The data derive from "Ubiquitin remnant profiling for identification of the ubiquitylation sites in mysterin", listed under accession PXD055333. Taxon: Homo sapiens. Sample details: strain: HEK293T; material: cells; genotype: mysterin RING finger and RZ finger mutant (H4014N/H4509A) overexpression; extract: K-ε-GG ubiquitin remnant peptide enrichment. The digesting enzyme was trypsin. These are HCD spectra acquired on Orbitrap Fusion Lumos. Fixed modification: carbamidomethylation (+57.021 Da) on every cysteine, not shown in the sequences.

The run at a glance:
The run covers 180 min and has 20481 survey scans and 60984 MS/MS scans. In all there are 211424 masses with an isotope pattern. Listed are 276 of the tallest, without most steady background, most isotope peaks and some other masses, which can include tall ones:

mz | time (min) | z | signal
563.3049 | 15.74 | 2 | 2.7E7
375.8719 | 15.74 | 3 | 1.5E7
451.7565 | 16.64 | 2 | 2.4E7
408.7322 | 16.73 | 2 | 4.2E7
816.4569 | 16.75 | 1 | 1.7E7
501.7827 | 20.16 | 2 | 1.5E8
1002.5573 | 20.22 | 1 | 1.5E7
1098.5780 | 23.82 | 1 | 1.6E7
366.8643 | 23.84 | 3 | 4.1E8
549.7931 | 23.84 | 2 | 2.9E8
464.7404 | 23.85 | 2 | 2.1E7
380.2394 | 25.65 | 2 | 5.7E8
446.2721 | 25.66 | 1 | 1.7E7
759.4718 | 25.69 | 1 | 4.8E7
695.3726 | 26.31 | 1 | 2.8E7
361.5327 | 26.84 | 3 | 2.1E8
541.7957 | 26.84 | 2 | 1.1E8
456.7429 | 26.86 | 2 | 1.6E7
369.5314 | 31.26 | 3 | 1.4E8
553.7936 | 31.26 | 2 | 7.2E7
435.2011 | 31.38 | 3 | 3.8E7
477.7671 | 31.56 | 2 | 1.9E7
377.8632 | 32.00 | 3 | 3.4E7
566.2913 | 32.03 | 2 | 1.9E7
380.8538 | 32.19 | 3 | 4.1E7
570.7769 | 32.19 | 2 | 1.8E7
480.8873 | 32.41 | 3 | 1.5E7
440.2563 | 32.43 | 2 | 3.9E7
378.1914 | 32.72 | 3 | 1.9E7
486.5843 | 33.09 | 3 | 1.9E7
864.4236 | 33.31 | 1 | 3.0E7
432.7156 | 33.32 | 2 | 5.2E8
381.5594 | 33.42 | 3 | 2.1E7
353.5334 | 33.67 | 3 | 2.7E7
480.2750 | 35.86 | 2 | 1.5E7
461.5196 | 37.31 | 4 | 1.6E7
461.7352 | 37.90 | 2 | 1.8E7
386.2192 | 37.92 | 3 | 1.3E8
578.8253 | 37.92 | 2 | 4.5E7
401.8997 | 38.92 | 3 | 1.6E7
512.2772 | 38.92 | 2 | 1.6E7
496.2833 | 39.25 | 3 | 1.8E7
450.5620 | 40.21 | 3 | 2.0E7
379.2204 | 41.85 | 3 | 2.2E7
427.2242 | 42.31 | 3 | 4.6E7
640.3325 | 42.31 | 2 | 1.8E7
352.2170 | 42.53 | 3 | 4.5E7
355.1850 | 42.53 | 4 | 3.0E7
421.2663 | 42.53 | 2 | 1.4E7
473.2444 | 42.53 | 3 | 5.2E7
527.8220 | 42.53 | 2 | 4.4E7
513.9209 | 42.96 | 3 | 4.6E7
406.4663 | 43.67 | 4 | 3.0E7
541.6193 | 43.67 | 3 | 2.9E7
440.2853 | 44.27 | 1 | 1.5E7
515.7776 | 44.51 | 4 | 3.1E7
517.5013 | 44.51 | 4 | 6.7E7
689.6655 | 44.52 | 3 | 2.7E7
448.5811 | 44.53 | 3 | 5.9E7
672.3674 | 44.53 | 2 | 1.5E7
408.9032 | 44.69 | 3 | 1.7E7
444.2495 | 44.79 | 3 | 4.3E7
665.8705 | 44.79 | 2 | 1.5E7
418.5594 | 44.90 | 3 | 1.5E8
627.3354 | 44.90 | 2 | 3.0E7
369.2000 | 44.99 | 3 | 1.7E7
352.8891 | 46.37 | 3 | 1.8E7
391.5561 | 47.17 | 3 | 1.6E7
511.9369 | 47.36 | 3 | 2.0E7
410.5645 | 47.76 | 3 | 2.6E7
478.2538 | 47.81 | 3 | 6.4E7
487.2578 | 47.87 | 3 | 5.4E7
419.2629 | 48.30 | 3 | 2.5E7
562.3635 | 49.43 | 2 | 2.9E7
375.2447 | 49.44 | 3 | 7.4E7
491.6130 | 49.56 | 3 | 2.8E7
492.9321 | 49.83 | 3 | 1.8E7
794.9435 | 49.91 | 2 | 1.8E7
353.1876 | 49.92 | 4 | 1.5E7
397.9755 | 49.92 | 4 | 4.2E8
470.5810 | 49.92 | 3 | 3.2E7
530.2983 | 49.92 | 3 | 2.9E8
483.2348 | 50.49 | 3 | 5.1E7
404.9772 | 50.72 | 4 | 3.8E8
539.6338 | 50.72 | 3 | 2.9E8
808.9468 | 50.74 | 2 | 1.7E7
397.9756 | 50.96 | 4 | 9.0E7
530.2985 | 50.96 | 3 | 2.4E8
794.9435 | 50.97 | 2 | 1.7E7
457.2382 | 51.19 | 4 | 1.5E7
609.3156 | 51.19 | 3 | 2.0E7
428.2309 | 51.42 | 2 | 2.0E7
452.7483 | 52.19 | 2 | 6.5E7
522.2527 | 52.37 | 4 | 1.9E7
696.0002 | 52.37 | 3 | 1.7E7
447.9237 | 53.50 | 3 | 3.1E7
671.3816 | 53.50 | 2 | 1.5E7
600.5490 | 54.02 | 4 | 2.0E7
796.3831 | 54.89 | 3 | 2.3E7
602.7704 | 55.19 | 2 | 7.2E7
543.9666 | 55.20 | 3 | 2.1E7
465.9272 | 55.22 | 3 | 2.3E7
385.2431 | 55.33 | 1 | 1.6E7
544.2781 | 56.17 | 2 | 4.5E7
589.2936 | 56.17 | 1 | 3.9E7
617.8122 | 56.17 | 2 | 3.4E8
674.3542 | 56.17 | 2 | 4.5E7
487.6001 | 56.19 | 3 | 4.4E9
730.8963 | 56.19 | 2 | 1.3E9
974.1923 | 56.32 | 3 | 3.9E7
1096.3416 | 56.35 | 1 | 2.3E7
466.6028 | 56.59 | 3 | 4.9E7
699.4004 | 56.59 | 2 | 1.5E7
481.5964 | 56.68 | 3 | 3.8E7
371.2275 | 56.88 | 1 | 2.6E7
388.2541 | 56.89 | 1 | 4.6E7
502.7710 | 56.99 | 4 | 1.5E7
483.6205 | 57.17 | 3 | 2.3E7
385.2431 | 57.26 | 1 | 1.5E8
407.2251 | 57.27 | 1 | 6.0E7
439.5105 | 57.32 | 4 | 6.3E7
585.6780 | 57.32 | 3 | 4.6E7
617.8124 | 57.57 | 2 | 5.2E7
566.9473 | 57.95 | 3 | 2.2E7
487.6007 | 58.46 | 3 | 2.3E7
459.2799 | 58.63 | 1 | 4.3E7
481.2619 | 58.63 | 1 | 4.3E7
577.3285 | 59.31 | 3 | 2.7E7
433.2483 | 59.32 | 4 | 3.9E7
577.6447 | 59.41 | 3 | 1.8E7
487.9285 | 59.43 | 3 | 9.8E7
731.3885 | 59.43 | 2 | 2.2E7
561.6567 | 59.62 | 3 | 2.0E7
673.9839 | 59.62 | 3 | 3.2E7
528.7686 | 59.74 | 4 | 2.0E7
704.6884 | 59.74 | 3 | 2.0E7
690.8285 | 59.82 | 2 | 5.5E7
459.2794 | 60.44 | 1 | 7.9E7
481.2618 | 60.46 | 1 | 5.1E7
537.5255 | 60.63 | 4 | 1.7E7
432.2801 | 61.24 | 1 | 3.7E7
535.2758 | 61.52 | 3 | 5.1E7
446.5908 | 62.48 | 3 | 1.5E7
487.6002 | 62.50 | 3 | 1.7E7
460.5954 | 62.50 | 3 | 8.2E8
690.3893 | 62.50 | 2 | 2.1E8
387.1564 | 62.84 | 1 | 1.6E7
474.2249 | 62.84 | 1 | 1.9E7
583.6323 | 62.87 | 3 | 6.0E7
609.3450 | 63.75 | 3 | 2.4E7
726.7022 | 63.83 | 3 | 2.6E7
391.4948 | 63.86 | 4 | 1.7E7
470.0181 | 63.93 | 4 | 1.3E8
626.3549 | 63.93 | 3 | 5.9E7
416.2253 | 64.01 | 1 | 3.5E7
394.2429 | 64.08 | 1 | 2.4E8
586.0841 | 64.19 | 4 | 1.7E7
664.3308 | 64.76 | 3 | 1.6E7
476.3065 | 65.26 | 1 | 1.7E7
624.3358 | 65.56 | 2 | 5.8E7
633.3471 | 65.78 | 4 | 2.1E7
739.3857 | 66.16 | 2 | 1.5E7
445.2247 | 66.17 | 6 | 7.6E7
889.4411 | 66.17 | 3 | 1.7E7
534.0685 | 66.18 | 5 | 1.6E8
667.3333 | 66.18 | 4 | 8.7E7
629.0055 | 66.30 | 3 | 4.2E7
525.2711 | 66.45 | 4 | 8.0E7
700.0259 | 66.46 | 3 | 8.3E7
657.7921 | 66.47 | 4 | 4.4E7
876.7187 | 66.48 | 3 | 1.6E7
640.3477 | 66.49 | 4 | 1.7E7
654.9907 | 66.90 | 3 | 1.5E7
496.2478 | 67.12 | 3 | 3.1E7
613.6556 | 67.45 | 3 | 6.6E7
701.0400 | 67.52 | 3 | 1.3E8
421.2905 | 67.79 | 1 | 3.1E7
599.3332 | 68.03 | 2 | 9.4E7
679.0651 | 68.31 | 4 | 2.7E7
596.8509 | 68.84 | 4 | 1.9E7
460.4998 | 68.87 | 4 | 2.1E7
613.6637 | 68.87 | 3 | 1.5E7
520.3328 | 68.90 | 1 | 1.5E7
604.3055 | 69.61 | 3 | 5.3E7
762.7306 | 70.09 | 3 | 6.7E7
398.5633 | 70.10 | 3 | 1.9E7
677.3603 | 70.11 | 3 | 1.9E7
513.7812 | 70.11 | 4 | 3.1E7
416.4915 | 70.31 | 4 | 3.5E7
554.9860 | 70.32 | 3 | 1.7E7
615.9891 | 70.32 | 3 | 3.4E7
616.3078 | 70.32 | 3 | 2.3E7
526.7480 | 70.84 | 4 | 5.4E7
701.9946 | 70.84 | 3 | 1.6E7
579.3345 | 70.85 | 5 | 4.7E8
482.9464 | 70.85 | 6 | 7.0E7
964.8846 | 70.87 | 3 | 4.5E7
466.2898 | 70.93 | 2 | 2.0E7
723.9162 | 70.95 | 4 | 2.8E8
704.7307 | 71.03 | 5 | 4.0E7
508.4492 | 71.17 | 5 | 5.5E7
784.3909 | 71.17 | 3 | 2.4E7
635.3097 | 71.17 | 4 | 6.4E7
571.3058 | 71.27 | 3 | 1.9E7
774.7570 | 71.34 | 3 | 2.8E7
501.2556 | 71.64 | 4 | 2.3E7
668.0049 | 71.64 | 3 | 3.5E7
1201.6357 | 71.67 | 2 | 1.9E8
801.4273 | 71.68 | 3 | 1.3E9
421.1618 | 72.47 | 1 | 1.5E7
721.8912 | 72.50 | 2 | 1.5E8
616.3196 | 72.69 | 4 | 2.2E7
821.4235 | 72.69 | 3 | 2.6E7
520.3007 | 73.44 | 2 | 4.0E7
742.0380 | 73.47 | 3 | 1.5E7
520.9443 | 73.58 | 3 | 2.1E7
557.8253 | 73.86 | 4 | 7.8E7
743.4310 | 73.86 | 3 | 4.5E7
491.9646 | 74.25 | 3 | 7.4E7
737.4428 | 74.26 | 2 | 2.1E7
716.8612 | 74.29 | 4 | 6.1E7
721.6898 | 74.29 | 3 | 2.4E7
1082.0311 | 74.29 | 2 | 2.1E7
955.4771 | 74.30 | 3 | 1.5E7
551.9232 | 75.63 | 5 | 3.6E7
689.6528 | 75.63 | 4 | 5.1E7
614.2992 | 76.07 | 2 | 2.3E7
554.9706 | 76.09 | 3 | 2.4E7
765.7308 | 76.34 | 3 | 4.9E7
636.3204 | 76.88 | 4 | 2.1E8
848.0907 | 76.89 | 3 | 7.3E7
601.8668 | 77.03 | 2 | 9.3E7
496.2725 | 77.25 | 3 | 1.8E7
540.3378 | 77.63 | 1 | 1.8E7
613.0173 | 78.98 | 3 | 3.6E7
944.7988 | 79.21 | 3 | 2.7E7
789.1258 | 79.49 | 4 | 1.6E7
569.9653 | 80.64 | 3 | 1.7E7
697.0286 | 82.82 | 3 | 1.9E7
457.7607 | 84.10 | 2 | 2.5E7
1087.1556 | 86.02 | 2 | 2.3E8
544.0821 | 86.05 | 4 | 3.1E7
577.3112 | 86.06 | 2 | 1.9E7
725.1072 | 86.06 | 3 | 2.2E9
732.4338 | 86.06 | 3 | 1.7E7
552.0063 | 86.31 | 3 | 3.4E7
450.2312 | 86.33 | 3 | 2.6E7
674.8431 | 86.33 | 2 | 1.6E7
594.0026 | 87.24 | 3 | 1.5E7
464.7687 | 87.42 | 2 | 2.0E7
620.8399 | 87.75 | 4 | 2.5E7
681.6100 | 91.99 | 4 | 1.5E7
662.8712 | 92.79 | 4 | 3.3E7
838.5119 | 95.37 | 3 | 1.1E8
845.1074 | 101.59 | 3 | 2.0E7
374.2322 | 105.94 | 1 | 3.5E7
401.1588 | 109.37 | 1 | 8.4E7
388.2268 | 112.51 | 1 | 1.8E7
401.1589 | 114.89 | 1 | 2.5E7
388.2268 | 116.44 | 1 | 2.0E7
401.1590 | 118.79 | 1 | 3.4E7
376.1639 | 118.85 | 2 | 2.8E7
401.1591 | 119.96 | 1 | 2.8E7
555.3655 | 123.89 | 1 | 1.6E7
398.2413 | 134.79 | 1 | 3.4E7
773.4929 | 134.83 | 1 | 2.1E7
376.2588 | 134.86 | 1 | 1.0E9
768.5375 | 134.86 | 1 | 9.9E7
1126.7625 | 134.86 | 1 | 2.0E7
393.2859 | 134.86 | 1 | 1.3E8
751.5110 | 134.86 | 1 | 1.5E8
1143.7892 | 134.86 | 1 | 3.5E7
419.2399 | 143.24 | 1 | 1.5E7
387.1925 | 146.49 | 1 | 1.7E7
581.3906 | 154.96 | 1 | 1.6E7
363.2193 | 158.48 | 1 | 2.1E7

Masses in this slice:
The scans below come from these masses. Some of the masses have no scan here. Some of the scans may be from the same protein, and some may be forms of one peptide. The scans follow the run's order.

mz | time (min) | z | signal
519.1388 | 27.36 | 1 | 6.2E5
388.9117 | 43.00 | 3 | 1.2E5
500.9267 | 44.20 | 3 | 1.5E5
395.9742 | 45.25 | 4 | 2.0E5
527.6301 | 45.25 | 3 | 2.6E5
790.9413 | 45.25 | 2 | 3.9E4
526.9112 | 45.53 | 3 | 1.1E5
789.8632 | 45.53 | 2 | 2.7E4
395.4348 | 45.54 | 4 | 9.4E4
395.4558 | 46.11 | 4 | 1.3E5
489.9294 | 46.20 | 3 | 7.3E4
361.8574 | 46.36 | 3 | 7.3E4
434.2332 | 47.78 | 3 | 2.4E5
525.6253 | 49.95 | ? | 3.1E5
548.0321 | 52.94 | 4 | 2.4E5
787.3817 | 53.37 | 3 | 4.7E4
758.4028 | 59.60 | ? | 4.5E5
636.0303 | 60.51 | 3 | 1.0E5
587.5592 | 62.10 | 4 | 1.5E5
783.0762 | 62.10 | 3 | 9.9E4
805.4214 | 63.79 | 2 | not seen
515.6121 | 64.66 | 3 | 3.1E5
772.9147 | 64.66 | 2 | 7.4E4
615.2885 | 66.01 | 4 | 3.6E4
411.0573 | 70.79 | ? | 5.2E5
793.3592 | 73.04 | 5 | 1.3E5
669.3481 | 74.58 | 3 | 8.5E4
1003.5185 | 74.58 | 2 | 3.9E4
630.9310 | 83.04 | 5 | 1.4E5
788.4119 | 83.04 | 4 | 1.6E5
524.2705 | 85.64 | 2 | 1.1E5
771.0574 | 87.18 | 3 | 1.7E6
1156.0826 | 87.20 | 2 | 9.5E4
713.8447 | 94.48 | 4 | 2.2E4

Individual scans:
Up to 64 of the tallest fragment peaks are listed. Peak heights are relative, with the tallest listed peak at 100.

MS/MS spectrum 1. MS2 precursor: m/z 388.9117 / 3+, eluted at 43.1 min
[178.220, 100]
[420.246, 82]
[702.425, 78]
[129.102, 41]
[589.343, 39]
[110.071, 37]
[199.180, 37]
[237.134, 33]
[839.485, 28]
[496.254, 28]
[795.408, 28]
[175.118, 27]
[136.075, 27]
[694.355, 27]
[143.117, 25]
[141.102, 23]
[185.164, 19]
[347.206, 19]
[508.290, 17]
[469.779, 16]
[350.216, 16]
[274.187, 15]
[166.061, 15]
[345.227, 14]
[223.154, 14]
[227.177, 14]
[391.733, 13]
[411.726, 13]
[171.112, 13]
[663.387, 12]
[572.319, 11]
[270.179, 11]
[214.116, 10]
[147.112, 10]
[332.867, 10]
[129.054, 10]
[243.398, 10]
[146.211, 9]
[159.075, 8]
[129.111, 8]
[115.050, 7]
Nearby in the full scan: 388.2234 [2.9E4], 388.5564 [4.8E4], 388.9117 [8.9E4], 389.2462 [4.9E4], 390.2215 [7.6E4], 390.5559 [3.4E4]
Peptide: LLVHLK[GG]ATR - 99%
Protein: Splicing factor 3B subunit 2 (SF3B2, Q13435)
Ion assignments: y6^2+ = 420.246 | y5 = 702.425 | y4 = 589.343 | immonium H = 110.071 | a2 = 199.180 | VH internal = 237.134 | y6 = 839.485 | y1 = 175.118 | y3 = 347.206 | y7^2+ = 469.779 | LVH internal = 350.216 | b2 = 227.177 | y6-NH3^2+ = 411.726 | y4-NH3 = 572.319

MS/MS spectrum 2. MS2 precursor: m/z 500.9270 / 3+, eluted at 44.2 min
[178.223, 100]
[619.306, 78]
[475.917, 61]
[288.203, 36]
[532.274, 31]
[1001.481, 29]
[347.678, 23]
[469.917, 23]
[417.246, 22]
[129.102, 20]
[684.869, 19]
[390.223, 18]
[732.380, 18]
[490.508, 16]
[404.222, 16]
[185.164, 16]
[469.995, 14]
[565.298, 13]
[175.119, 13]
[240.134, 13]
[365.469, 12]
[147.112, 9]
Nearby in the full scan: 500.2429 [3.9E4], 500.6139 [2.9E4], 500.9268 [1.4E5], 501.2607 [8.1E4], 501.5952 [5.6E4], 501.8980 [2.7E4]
Peptide: EK[GG]KPGDLSDELR - 65%; alternatively EKK[GG]PGDLSDELR - 30%
Protein: Splicing factor 3B subunit 2 (SF3B2, Q13435)
Ion assignments (best match): y5 = 619.306 | y2 = 288.203 | y4 = 532.274 | y9 = 1001.481 | y3 = 417.246 | y6 = 732.380 | y10^2+ = 565.298 | y1 = 175.119

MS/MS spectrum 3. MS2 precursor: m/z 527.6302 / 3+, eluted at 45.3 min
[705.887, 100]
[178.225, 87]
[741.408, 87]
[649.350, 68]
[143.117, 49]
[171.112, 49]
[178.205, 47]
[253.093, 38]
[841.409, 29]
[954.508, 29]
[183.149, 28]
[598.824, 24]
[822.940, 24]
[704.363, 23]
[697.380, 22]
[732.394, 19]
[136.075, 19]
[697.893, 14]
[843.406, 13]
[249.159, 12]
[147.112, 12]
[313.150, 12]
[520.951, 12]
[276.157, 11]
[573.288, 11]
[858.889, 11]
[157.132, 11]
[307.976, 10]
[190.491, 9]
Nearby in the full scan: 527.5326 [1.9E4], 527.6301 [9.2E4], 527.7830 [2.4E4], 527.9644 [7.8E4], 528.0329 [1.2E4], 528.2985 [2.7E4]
Peptide: VALTK[GG]LHNSLNEK - 99%
Protein: E3 UFM1-protein ligase 1 (UFL1, O94874)
Ion assignments: y11^2+ = 705.887 | y12^2+ = 741.408 | y10^2+ = 649.350 | a2 = 143.117 | b2 = 171.112 | y7 = 841.409 | y8 = 954.508 | y9^2+ = 598.824 | y6 = 704.363 | y11-NH3^2+ = 697.380 | y12-H2O^2+ = 732.394 | y1 = 147.112 | y2 = 276.157 | y5-NH3 = 573.288

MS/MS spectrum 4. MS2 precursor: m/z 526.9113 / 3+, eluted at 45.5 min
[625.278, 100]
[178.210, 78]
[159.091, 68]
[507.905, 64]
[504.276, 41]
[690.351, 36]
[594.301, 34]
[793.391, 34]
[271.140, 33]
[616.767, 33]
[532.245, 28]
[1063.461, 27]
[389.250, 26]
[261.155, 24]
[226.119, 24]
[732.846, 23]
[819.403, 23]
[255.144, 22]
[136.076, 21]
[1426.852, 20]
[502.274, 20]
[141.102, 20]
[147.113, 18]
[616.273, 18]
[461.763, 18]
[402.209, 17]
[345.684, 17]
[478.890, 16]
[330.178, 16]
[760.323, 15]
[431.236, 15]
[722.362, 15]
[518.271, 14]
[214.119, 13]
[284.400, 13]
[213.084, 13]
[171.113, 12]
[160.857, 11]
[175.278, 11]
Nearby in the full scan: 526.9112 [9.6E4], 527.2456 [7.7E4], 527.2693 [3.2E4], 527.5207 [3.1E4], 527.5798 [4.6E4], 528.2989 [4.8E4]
Peptide: SK[GG]WDEEWDKNK - 99%
Protein: Clathrin interactor 1 (CLINT1, Q14677)
Ion assignments: y9^2+ = 625.278 | immonium W = 159.091 | y4 = 504.276 | y5 = 690.351 | y9-NH3^2+ = 616.767 | y8^2+ = 532.245 | y8 = 1063.461 | y3 = 389.250 | y2 = 261.155 | y6 = 819.403 | y1 = 147.113 | y9-H2O^2+ = 616.273 | y5^2+ = 345.684 | b2 = 330.178 | b5 = 760.323

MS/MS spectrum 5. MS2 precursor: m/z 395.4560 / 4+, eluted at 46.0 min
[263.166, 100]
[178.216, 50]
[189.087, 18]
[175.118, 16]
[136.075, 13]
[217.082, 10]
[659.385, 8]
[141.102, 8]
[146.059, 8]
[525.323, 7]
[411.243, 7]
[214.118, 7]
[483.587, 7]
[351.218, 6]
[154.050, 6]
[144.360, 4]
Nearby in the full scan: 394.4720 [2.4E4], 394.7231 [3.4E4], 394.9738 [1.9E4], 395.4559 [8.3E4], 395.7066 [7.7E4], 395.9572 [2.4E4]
Peptide: SEIK[GG]GFYDPPRR - 90%
Protein: Heterogeneous nuclear ribonucleoprotein H3 (HNRNPH3, P31942)
Ion assignments: y4^2+ = 263.166 | a2 = 189.087 | y1 = 175.118 | immonium Y = 136.075 | b2 = 217.082 | y4 = 525.323 | y3-NH3 = 411.243 | y5^3+ = 214.118

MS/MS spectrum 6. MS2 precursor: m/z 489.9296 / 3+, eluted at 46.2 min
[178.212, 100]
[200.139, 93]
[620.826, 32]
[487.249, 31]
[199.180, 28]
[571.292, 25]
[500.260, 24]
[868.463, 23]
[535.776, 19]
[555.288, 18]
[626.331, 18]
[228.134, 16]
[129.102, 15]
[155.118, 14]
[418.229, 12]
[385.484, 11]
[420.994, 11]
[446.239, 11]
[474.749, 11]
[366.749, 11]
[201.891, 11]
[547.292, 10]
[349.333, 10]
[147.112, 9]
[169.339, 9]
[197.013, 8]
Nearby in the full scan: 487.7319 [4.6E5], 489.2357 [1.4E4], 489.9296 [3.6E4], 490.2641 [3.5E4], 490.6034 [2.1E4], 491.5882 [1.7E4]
Peptide: NIVAAMK[GG]AHGVDK - 99%
Protein: Flavin reductase (NADPH) (BLVRB, P30043)
Ion assignments: a2 = 200.139 | y11^2+ = 620.826 | y10^2+ = 571.292 | y8^2+ = 500.260 | y7 = 868.463 | y9^2+ = 535.776 | y5 = 555.288 | y6 = 626.331 | b2 = 228.134 | y1-H2O = 129.102 | y4 = 418.229 | y1 = 147.112

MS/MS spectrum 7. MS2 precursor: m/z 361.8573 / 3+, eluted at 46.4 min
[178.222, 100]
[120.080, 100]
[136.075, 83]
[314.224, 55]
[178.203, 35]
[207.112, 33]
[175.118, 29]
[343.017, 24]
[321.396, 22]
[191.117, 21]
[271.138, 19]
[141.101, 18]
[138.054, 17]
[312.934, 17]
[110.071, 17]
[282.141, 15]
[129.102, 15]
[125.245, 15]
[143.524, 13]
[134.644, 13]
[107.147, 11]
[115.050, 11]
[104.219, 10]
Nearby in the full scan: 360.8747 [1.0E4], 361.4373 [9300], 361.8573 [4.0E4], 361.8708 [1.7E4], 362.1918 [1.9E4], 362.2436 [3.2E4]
Peptide: unidentified

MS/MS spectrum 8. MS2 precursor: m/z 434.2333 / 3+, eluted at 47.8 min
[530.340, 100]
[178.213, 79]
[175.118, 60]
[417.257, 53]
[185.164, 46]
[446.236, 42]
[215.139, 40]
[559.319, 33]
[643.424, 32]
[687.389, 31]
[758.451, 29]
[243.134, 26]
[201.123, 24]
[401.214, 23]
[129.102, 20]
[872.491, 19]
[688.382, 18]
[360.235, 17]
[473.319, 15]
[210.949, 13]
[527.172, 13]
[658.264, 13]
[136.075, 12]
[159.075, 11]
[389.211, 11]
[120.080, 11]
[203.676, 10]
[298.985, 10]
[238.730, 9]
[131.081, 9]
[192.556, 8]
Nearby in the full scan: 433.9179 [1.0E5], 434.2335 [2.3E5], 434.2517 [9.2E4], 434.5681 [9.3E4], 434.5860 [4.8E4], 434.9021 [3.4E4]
Peptide: LEGENDLLK[GG]R - 99%
Protein: Calcium-binding and coiled-coil domain-containing protein 2 (CALCOCO2, Q13137)
Ion assignments: y3 = 530.340 | y1 = 175.118 | y2 = 417.257 | a2 = 215.139 | y4 = 643.424 | y5 = 758.451 | b2 = 243.134 | y6 = 872.491 | b6 = 658.264

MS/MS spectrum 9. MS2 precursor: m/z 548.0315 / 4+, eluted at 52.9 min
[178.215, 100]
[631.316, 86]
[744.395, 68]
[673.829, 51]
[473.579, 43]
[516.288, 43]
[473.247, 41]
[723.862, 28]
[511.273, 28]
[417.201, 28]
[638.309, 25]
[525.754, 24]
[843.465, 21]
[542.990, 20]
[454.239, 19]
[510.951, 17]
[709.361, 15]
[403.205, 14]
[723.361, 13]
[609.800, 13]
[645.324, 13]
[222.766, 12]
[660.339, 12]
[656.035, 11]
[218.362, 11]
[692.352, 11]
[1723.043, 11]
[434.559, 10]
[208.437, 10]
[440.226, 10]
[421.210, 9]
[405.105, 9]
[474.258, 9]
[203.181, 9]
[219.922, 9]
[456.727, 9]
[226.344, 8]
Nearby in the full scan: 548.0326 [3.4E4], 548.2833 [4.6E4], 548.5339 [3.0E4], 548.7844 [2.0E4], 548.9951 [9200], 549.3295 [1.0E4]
Peptide: FRREEDAEK[GG]AVIDLNNR - 90%
Protein: Splicing factor U2AF 35 kDa subunit (U2AF1, Q01081)
Ion assignments: y5 = 631.316 | y6 = 744.395 | b10^2+ = 673.829 | y4 = 516.288 | b6^2+ = 417.201 | b9^2+ = 638.309 | y7 = 843.465 | y3 = 403.205 | b11^2+ = 723.361

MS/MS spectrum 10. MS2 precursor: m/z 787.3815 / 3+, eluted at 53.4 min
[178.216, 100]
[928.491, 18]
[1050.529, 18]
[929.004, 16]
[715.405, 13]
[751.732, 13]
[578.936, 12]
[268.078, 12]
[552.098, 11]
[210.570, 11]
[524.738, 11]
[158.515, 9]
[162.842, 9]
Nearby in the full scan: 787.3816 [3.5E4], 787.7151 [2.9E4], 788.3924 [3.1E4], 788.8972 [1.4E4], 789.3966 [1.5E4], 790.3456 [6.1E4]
Peptide: MEEDPDDVPHGHITSLAVK[GG]R - 60%; alternatively something unlisted - 40%
Protein: N-alpha-acetyltransferase 10 (NAA10, P41227), if the peptide is right
Ion assignments: y16^2+ = 928.491 | y18^2+ = 1050.529 | y12^2+ = 715.405

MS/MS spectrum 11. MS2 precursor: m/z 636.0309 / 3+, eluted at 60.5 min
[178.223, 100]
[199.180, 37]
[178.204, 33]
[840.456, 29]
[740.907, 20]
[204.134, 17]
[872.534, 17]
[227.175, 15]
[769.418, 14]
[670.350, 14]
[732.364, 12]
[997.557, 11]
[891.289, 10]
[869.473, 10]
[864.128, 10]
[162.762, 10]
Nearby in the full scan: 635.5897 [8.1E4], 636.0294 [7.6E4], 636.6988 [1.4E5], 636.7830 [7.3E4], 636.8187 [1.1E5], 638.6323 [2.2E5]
Peptide: LIAQK[GG]QLEVVHTLDGK - 90%
Protein: E3 UFM1-protein ligase 1 (UFL1, O94874)
Ion assignments: a2 = 199.180 | y14^2+ = 840.456 | y12^2+ = 740.907 | y2 = 204.134 | b2 = 227.175 | y7 = 769.418 | y6 = 670.350

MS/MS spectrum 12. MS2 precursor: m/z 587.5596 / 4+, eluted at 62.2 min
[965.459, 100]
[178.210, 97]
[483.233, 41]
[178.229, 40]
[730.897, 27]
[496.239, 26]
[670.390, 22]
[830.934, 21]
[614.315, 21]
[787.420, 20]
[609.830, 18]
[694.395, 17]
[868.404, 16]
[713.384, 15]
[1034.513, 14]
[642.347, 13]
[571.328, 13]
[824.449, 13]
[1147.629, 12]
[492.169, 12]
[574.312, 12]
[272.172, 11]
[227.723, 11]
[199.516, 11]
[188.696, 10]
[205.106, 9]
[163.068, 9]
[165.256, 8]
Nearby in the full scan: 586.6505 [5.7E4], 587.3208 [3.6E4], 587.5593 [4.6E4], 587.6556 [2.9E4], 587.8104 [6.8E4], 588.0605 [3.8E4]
Peptide: GKEDALVTK[GG]NLVPGESVYGEK - 90%
Protein: rRNA 2'-O-methyltransferase fibrillarin (FBL, P22087)
Ion assignments: y9 = 965.459 | y9^2+ = 483.233 | y4 = 496.239 | b6 = 614.315 | y8 = 868.404 | b7 = 713.384 | b11^2+ = 642.347

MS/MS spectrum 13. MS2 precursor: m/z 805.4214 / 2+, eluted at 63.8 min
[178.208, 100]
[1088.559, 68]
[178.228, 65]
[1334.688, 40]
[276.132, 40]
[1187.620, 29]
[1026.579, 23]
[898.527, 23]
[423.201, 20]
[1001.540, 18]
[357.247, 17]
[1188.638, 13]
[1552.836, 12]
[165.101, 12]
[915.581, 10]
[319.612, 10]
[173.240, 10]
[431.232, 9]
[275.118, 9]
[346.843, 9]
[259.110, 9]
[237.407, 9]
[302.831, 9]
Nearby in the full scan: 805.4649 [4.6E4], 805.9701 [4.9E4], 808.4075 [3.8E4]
Peptide: FQFVSGADEK[GG]VLR - 90%
Protein: Elongator complex protein 2 (ELP2, Q6IA86)
Ion assignments: y9 = 1088.559 | y11 = 1334.688 | b2 = 276.132 | y10 = 1187.620 | b3 = 423.201 | y8 = 1001.540 | b2-NH3 = 259.110

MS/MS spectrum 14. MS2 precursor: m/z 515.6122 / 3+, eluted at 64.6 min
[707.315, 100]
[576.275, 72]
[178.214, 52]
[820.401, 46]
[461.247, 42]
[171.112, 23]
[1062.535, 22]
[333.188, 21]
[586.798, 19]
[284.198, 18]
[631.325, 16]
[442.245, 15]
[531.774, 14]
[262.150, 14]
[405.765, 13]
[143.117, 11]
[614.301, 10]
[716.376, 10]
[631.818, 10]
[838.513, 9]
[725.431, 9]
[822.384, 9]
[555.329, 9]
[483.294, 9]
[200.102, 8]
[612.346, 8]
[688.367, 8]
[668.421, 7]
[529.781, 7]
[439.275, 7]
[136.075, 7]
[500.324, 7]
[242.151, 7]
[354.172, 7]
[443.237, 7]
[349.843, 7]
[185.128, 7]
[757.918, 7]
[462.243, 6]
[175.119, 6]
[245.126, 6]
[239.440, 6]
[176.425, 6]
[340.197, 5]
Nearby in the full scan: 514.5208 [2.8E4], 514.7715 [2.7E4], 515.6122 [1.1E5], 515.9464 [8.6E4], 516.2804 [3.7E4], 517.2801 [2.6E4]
Peptide: LGLAQK[GG]LMDQASR - 99%
Protein: N-alpha-acetyltransferase 10 (NAA10, P41227) (or a close relative)
Ion assignments: y6 = 707.315 | y5 = 576.275 | y7 = 820.401 | y4 = 461.247 | b2 = 171.112 | y8 = 1062.535 | y3 = 333.188 | y9-H2O^2+ = 586.798 | b3 = 284.198 | y10^2+ = 631.325 | AQK[GG] internal = 442.245 | y8^2+ = 531.774 | y2 = 262.150 | a2 = 143.117 | y12^2+ = 716.376 | b7 = 838.513 | b6 = 725.431 | LAQK[GG] internal = 555.329 | b5 = 483.294 | AQ internal = 200.102 | GLA internal = 242.151 | y4-H2O = 443.237 | LA internal = 185.128 | y1 = 175.119 | y2-NH3 = 245.126

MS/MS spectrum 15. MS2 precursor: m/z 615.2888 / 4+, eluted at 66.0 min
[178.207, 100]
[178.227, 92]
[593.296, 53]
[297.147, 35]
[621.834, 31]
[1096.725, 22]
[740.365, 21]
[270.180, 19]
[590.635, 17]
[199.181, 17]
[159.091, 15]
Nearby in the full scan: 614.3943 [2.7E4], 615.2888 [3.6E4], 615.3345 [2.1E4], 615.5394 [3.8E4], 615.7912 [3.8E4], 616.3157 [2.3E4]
Peptide: SK[GG]WDEEWDKNKSAFPFSDK - 25%; alternatively SKWDEEWDK[GG]NKSAFPFSDK - 20%; alternatively SKWDEEWDKNK[GG]SAFPFSDK - 15%; alternatively something unlisted - 40%
Protein: Clathrin interactor 1 (CLINT1, Q14677), if the peptide is right
Ion assignments (best match): y5 = 593.296 | y5^2+ = 297.147 | y6 = 740.365 | immonium W = 159.091

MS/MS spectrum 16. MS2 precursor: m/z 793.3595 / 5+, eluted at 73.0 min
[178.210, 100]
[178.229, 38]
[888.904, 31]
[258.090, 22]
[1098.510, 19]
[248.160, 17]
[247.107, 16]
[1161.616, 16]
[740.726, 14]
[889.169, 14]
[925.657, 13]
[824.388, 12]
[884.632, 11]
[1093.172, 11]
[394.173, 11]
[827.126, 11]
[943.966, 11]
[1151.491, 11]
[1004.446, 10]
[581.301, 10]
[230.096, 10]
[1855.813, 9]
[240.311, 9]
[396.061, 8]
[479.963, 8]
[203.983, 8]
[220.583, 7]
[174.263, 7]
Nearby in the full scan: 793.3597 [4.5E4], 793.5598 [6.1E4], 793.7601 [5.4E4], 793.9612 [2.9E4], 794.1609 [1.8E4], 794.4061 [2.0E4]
Peptide: none found

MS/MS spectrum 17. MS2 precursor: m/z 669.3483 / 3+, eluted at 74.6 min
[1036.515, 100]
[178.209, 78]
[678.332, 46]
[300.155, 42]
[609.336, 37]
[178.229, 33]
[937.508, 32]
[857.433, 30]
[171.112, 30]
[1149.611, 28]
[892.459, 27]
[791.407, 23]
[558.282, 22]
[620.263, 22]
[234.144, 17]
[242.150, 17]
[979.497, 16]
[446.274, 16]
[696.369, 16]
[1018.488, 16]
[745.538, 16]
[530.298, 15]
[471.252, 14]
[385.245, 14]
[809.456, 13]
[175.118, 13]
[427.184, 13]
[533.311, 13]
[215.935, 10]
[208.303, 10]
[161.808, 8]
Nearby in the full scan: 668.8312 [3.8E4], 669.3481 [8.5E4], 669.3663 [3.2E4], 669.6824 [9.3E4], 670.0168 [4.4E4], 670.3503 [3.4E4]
Peptide: LGELSDK[GG]IGSTIDDTISK - 99%
Protein: Clathrin interactor 1 (CLINT1, Q14677)
Ion assignments: y10 = 1036.515 | y6 = 678.332 | b3 = 300.155 | b7 = 857.433 | b2 = 171.112 | y11 = 1149.611 | y8 = 892.459 | y7 = 791.407 | y2 = 234.144 | y9 = 979.497 | y12^2+ = 696.369 | y10-H2O = 1018.488 | DK[GG]I internal = 471.252

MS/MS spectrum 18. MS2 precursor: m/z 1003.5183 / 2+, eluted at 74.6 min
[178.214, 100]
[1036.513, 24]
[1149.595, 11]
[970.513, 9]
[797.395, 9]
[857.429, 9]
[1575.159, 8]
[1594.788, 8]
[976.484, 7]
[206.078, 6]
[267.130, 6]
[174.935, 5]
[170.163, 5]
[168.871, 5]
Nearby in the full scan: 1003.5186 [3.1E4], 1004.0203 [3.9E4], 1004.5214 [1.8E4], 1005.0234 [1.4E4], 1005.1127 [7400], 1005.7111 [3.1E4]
The same neutral mass as scan 17, in a different charge state and at about the same time. Shared peaks include scan 17's b7, y10 and y11.
Peptide: LGELSDK[GG]IGSTIDDTISK - 60%; alternatively something unlisted - 40%
Protein: Clathrin interactor 1 (CLINT1, Q14677), if the peptide is right
Ion assignments: y10 = 1036.513 | y11 = 1149.595 | b8 = 970.513 | y14^2+ = 797.395 | b7 = 857.429

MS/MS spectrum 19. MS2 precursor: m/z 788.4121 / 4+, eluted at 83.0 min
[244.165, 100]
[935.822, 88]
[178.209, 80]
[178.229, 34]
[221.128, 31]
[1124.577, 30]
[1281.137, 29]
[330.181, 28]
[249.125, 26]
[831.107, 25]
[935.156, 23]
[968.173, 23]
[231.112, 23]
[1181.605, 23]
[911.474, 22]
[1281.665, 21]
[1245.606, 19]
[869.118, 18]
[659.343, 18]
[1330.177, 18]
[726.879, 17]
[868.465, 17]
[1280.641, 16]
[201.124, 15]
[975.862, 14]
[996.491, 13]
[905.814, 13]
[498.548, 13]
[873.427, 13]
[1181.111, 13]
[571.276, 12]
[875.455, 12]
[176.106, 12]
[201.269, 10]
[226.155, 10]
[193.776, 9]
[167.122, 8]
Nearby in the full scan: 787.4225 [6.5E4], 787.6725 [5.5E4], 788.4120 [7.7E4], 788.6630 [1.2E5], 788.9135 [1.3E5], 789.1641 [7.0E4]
Peptide: FTVAELK[GG]QLVARPDVVEMHDVTAQDPK - 90%
Protein: Splicing factor 3B subunit 2 (SF3B2, Q13435)
Ion assignments: y2 = 244.165 | a2 = 221.128 | y20^2+ = 1124.577 | b3-H2O = 330.181 | b2 = 249.125 | y24^3+ = 935.156 | y25^3+ = 968.173 | b2-H2O = 231.112 | y23^3+ = 911.474 | y6 = 659.343 | y22^3+ = 868.465 | TV internal = 201.124 | y8 = 873.427 | y10^2+ = 571.276 | y2-H2O = 226.155

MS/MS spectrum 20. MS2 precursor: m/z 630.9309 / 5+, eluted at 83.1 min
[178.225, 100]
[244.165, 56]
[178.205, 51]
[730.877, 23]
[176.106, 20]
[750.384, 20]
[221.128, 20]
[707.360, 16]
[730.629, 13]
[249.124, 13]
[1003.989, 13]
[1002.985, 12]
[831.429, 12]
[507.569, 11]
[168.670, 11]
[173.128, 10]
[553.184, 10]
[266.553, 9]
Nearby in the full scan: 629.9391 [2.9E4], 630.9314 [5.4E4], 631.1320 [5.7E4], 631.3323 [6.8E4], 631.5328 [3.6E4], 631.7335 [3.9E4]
Peptide: FTVAELK[GG]QLVARPDVVEMHDVTAQDPK - 60%; alternatively something unlisted - 40%
Protein: Splicing factor 3B subunit 2 (SF3B2, Q13435), if the peptide is right
Ion assignments: y2 = 244.165 | a2 = 221.128 | y19^3+ = 707.360 | b2 = 249.124 | y18^2+ = 1003.989 | b21^3+ = 831.429

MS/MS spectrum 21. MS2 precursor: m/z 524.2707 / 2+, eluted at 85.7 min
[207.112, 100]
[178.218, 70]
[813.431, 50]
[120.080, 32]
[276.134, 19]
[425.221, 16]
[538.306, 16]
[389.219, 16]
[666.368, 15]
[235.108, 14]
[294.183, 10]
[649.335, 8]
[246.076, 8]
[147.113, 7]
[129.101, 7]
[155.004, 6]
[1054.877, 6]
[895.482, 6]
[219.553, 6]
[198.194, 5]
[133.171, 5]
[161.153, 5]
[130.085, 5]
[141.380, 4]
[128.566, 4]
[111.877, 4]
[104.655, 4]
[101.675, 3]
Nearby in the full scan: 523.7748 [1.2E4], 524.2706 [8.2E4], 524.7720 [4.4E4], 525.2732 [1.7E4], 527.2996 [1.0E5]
Peptide: SFFQIMFK - 99%
Protein: RNA 3'-terminal phosphate cyclase-like protein (RCL1, Q9Y2P8)
Ion assignments: a2 = 207.112 | y6 = 813.431 | immonium F = 120.080 | FQ internal = 276.134 | y3 = 425.221 | y4 = 538.306 | FQI internal = 389.219 | y5 = 666.368 | b2 = 235.108 | y2 = 294.183 | y5-NH3 = 649.335 | y1 = 147.113 | y1-H2O = 129.101 | y1-NH3 = 130.085

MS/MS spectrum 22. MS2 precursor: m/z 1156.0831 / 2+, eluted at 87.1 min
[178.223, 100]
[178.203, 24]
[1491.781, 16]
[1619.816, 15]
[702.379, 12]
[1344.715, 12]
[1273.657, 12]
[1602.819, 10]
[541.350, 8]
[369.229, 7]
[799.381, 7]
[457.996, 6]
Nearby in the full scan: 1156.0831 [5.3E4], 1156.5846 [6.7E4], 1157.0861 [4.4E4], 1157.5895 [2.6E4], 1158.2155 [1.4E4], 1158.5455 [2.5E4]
Peptide: STGEAFVQFASK[GG]EIAENALGK - 90%
Protein: Heterogeneous nuclear ribonucleoprotein H3 (HNRNPH3, P31942)
Ion assignments: y13 = 1491.781 | y14 = 1619.816 | y7 = 702.379 | y12 = 1344.715 | y11 = 1273.657 | y14-NH3 = 1602.819

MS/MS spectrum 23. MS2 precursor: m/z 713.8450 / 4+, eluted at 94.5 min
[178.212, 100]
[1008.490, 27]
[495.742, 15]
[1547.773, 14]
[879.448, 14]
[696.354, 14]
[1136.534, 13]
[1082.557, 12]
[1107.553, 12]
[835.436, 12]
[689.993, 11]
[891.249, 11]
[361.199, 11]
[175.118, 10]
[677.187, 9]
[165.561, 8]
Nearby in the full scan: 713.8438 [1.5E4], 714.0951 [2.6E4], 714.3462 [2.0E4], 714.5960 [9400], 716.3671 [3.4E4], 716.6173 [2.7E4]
Peptide: ADYFNMPVHMVPTELVEK[GG]EFWR - 90%
Protein: Lysine-specific demethylase 5C (KDM5C, P41229)
Ion assignments: y6 = 1008.490 | y6-H2O^2+ = 495.742 | y11 = 1547.773 | y5 = 879.448 | y7 = 1107.553 | y2 = 361.199 | y1 = 175.118

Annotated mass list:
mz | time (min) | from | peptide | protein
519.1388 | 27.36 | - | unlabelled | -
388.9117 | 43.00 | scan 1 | LLVHLK[GG]ATR | SF3B2
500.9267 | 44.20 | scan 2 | EK[GG]KPGDLSDELR (site uncertain) | SF3B2
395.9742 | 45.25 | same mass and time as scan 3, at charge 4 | VALTK[GG]LHNSLNEK | UFL1
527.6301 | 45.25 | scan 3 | VALTK[GG]LHNSLNEK | UFL1
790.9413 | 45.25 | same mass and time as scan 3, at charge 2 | VALTK[GG]LHNSLNEK | UFL1
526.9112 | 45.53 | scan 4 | SK[GG]WDEEWDKNK | CLINT1
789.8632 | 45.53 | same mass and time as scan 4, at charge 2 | SK[GG]WDEEWDKNK | CLINT1
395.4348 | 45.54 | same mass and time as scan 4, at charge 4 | SK[GG]WDEEWDKNK | CLINT1
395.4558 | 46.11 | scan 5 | SEIK[GG]GFYDPPRR | HNRNPH3
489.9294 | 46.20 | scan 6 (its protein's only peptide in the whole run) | NIVAAMK[GG]AHGVDK | BLVRB (rests on one peptide)
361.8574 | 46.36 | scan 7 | unlabelled | -
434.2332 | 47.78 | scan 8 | LEGENDLLK[GG]R | CALCOCO2
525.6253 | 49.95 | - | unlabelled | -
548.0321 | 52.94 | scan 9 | FRREEDAEK[GG]AVIDLNNR | U2AF1
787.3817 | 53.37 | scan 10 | MEEDPDDVPHGHITSLAVK[GG]R (uncertain) | NAA10, if the peptide is right
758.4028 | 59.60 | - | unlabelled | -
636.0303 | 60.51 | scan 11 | LIAQK[GG]QLEVVHTLDGK | UFL1
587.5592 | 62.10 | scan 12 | GKEDALVTK[GG]NLVPGESVYGEK | FBL
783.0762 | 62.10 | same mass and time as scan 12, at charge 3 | GKEDALVTK[GG]NLVPGESVYGEK | FBL
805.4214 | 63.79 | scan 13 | FQFVSGADEK[GG]VLR | ELP2
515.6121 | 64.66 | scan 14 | LGLAQK[GG]LMDQASR | NAA10 (or a close relative)
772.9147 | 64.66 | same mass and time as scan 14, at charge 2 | LGLAQK[GG]LMDQASR | NAA10 (or a close relative)
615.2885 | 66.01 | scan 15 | SK[GG]WDEEWDKNKSAFPFSDK (only a guess) | CLINT1, if the peptide is right
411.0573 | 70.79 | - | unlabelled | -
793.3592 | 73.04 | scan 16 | unlabelled | -
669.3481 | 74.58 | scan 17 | LGELSDK[GG]IGSTIDDTISK | CLINT1
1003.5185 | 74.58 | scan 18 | LGELSDK[GG]IGSTIDDTISK (uncertain) | CLINT1, if the peptide is right
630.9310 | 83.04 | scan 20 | FTVAELK[GG]QLVARPDVVEMHDVTAQDPK (uncertain) | SF3B2, if the peptide is right
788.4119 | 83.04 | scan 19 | FTVAELK[GG]QLVARPDVVEMHDVTAQDPK | SF3B2
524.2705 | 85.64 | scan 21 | SFFQIMFK | RCL1
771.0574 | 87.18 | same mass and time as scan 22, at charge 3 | STGEAFVQFASK[GG]EIAENALGK | HNRNPH3
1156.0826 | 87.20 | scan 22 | STGEAFVQFASK[GG]EIAENALGK | HNRNPH3
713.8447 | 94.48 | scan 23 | ADYFNMPVHMVPTELVEK[GG]EFWR | KDM5C

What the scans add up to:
- Scans 1, 2 and 19: 3 peptides of Splicing factor 3B subunit 2 (SF3B2, Q13435). These scans cover residues 460-495 and 603-614 of its 895 residues. Scan 20 may belong here too.
- Scans 3 and 11: 2 peptides of E3 UFM1-protein ligase 1 (UFL1, O94874). These scans cover residues 39-54 and 621-633 of its 794 residues.
- Scans 4 and 17: 2 peptides of Clathrin interactor 1 (CLINT1, Q14677). These scans cover residues 182-192 and 201-218 of its 625 residues. Scans 15 and 18 may belong here too.
- Scans 5 and 22: 2 peptides of Heterogeneous nuclear ribonucleoprotein H3 (HNRNPH3, P31942). These scans cover residues 56-76 and 94-105 of its 346 residues.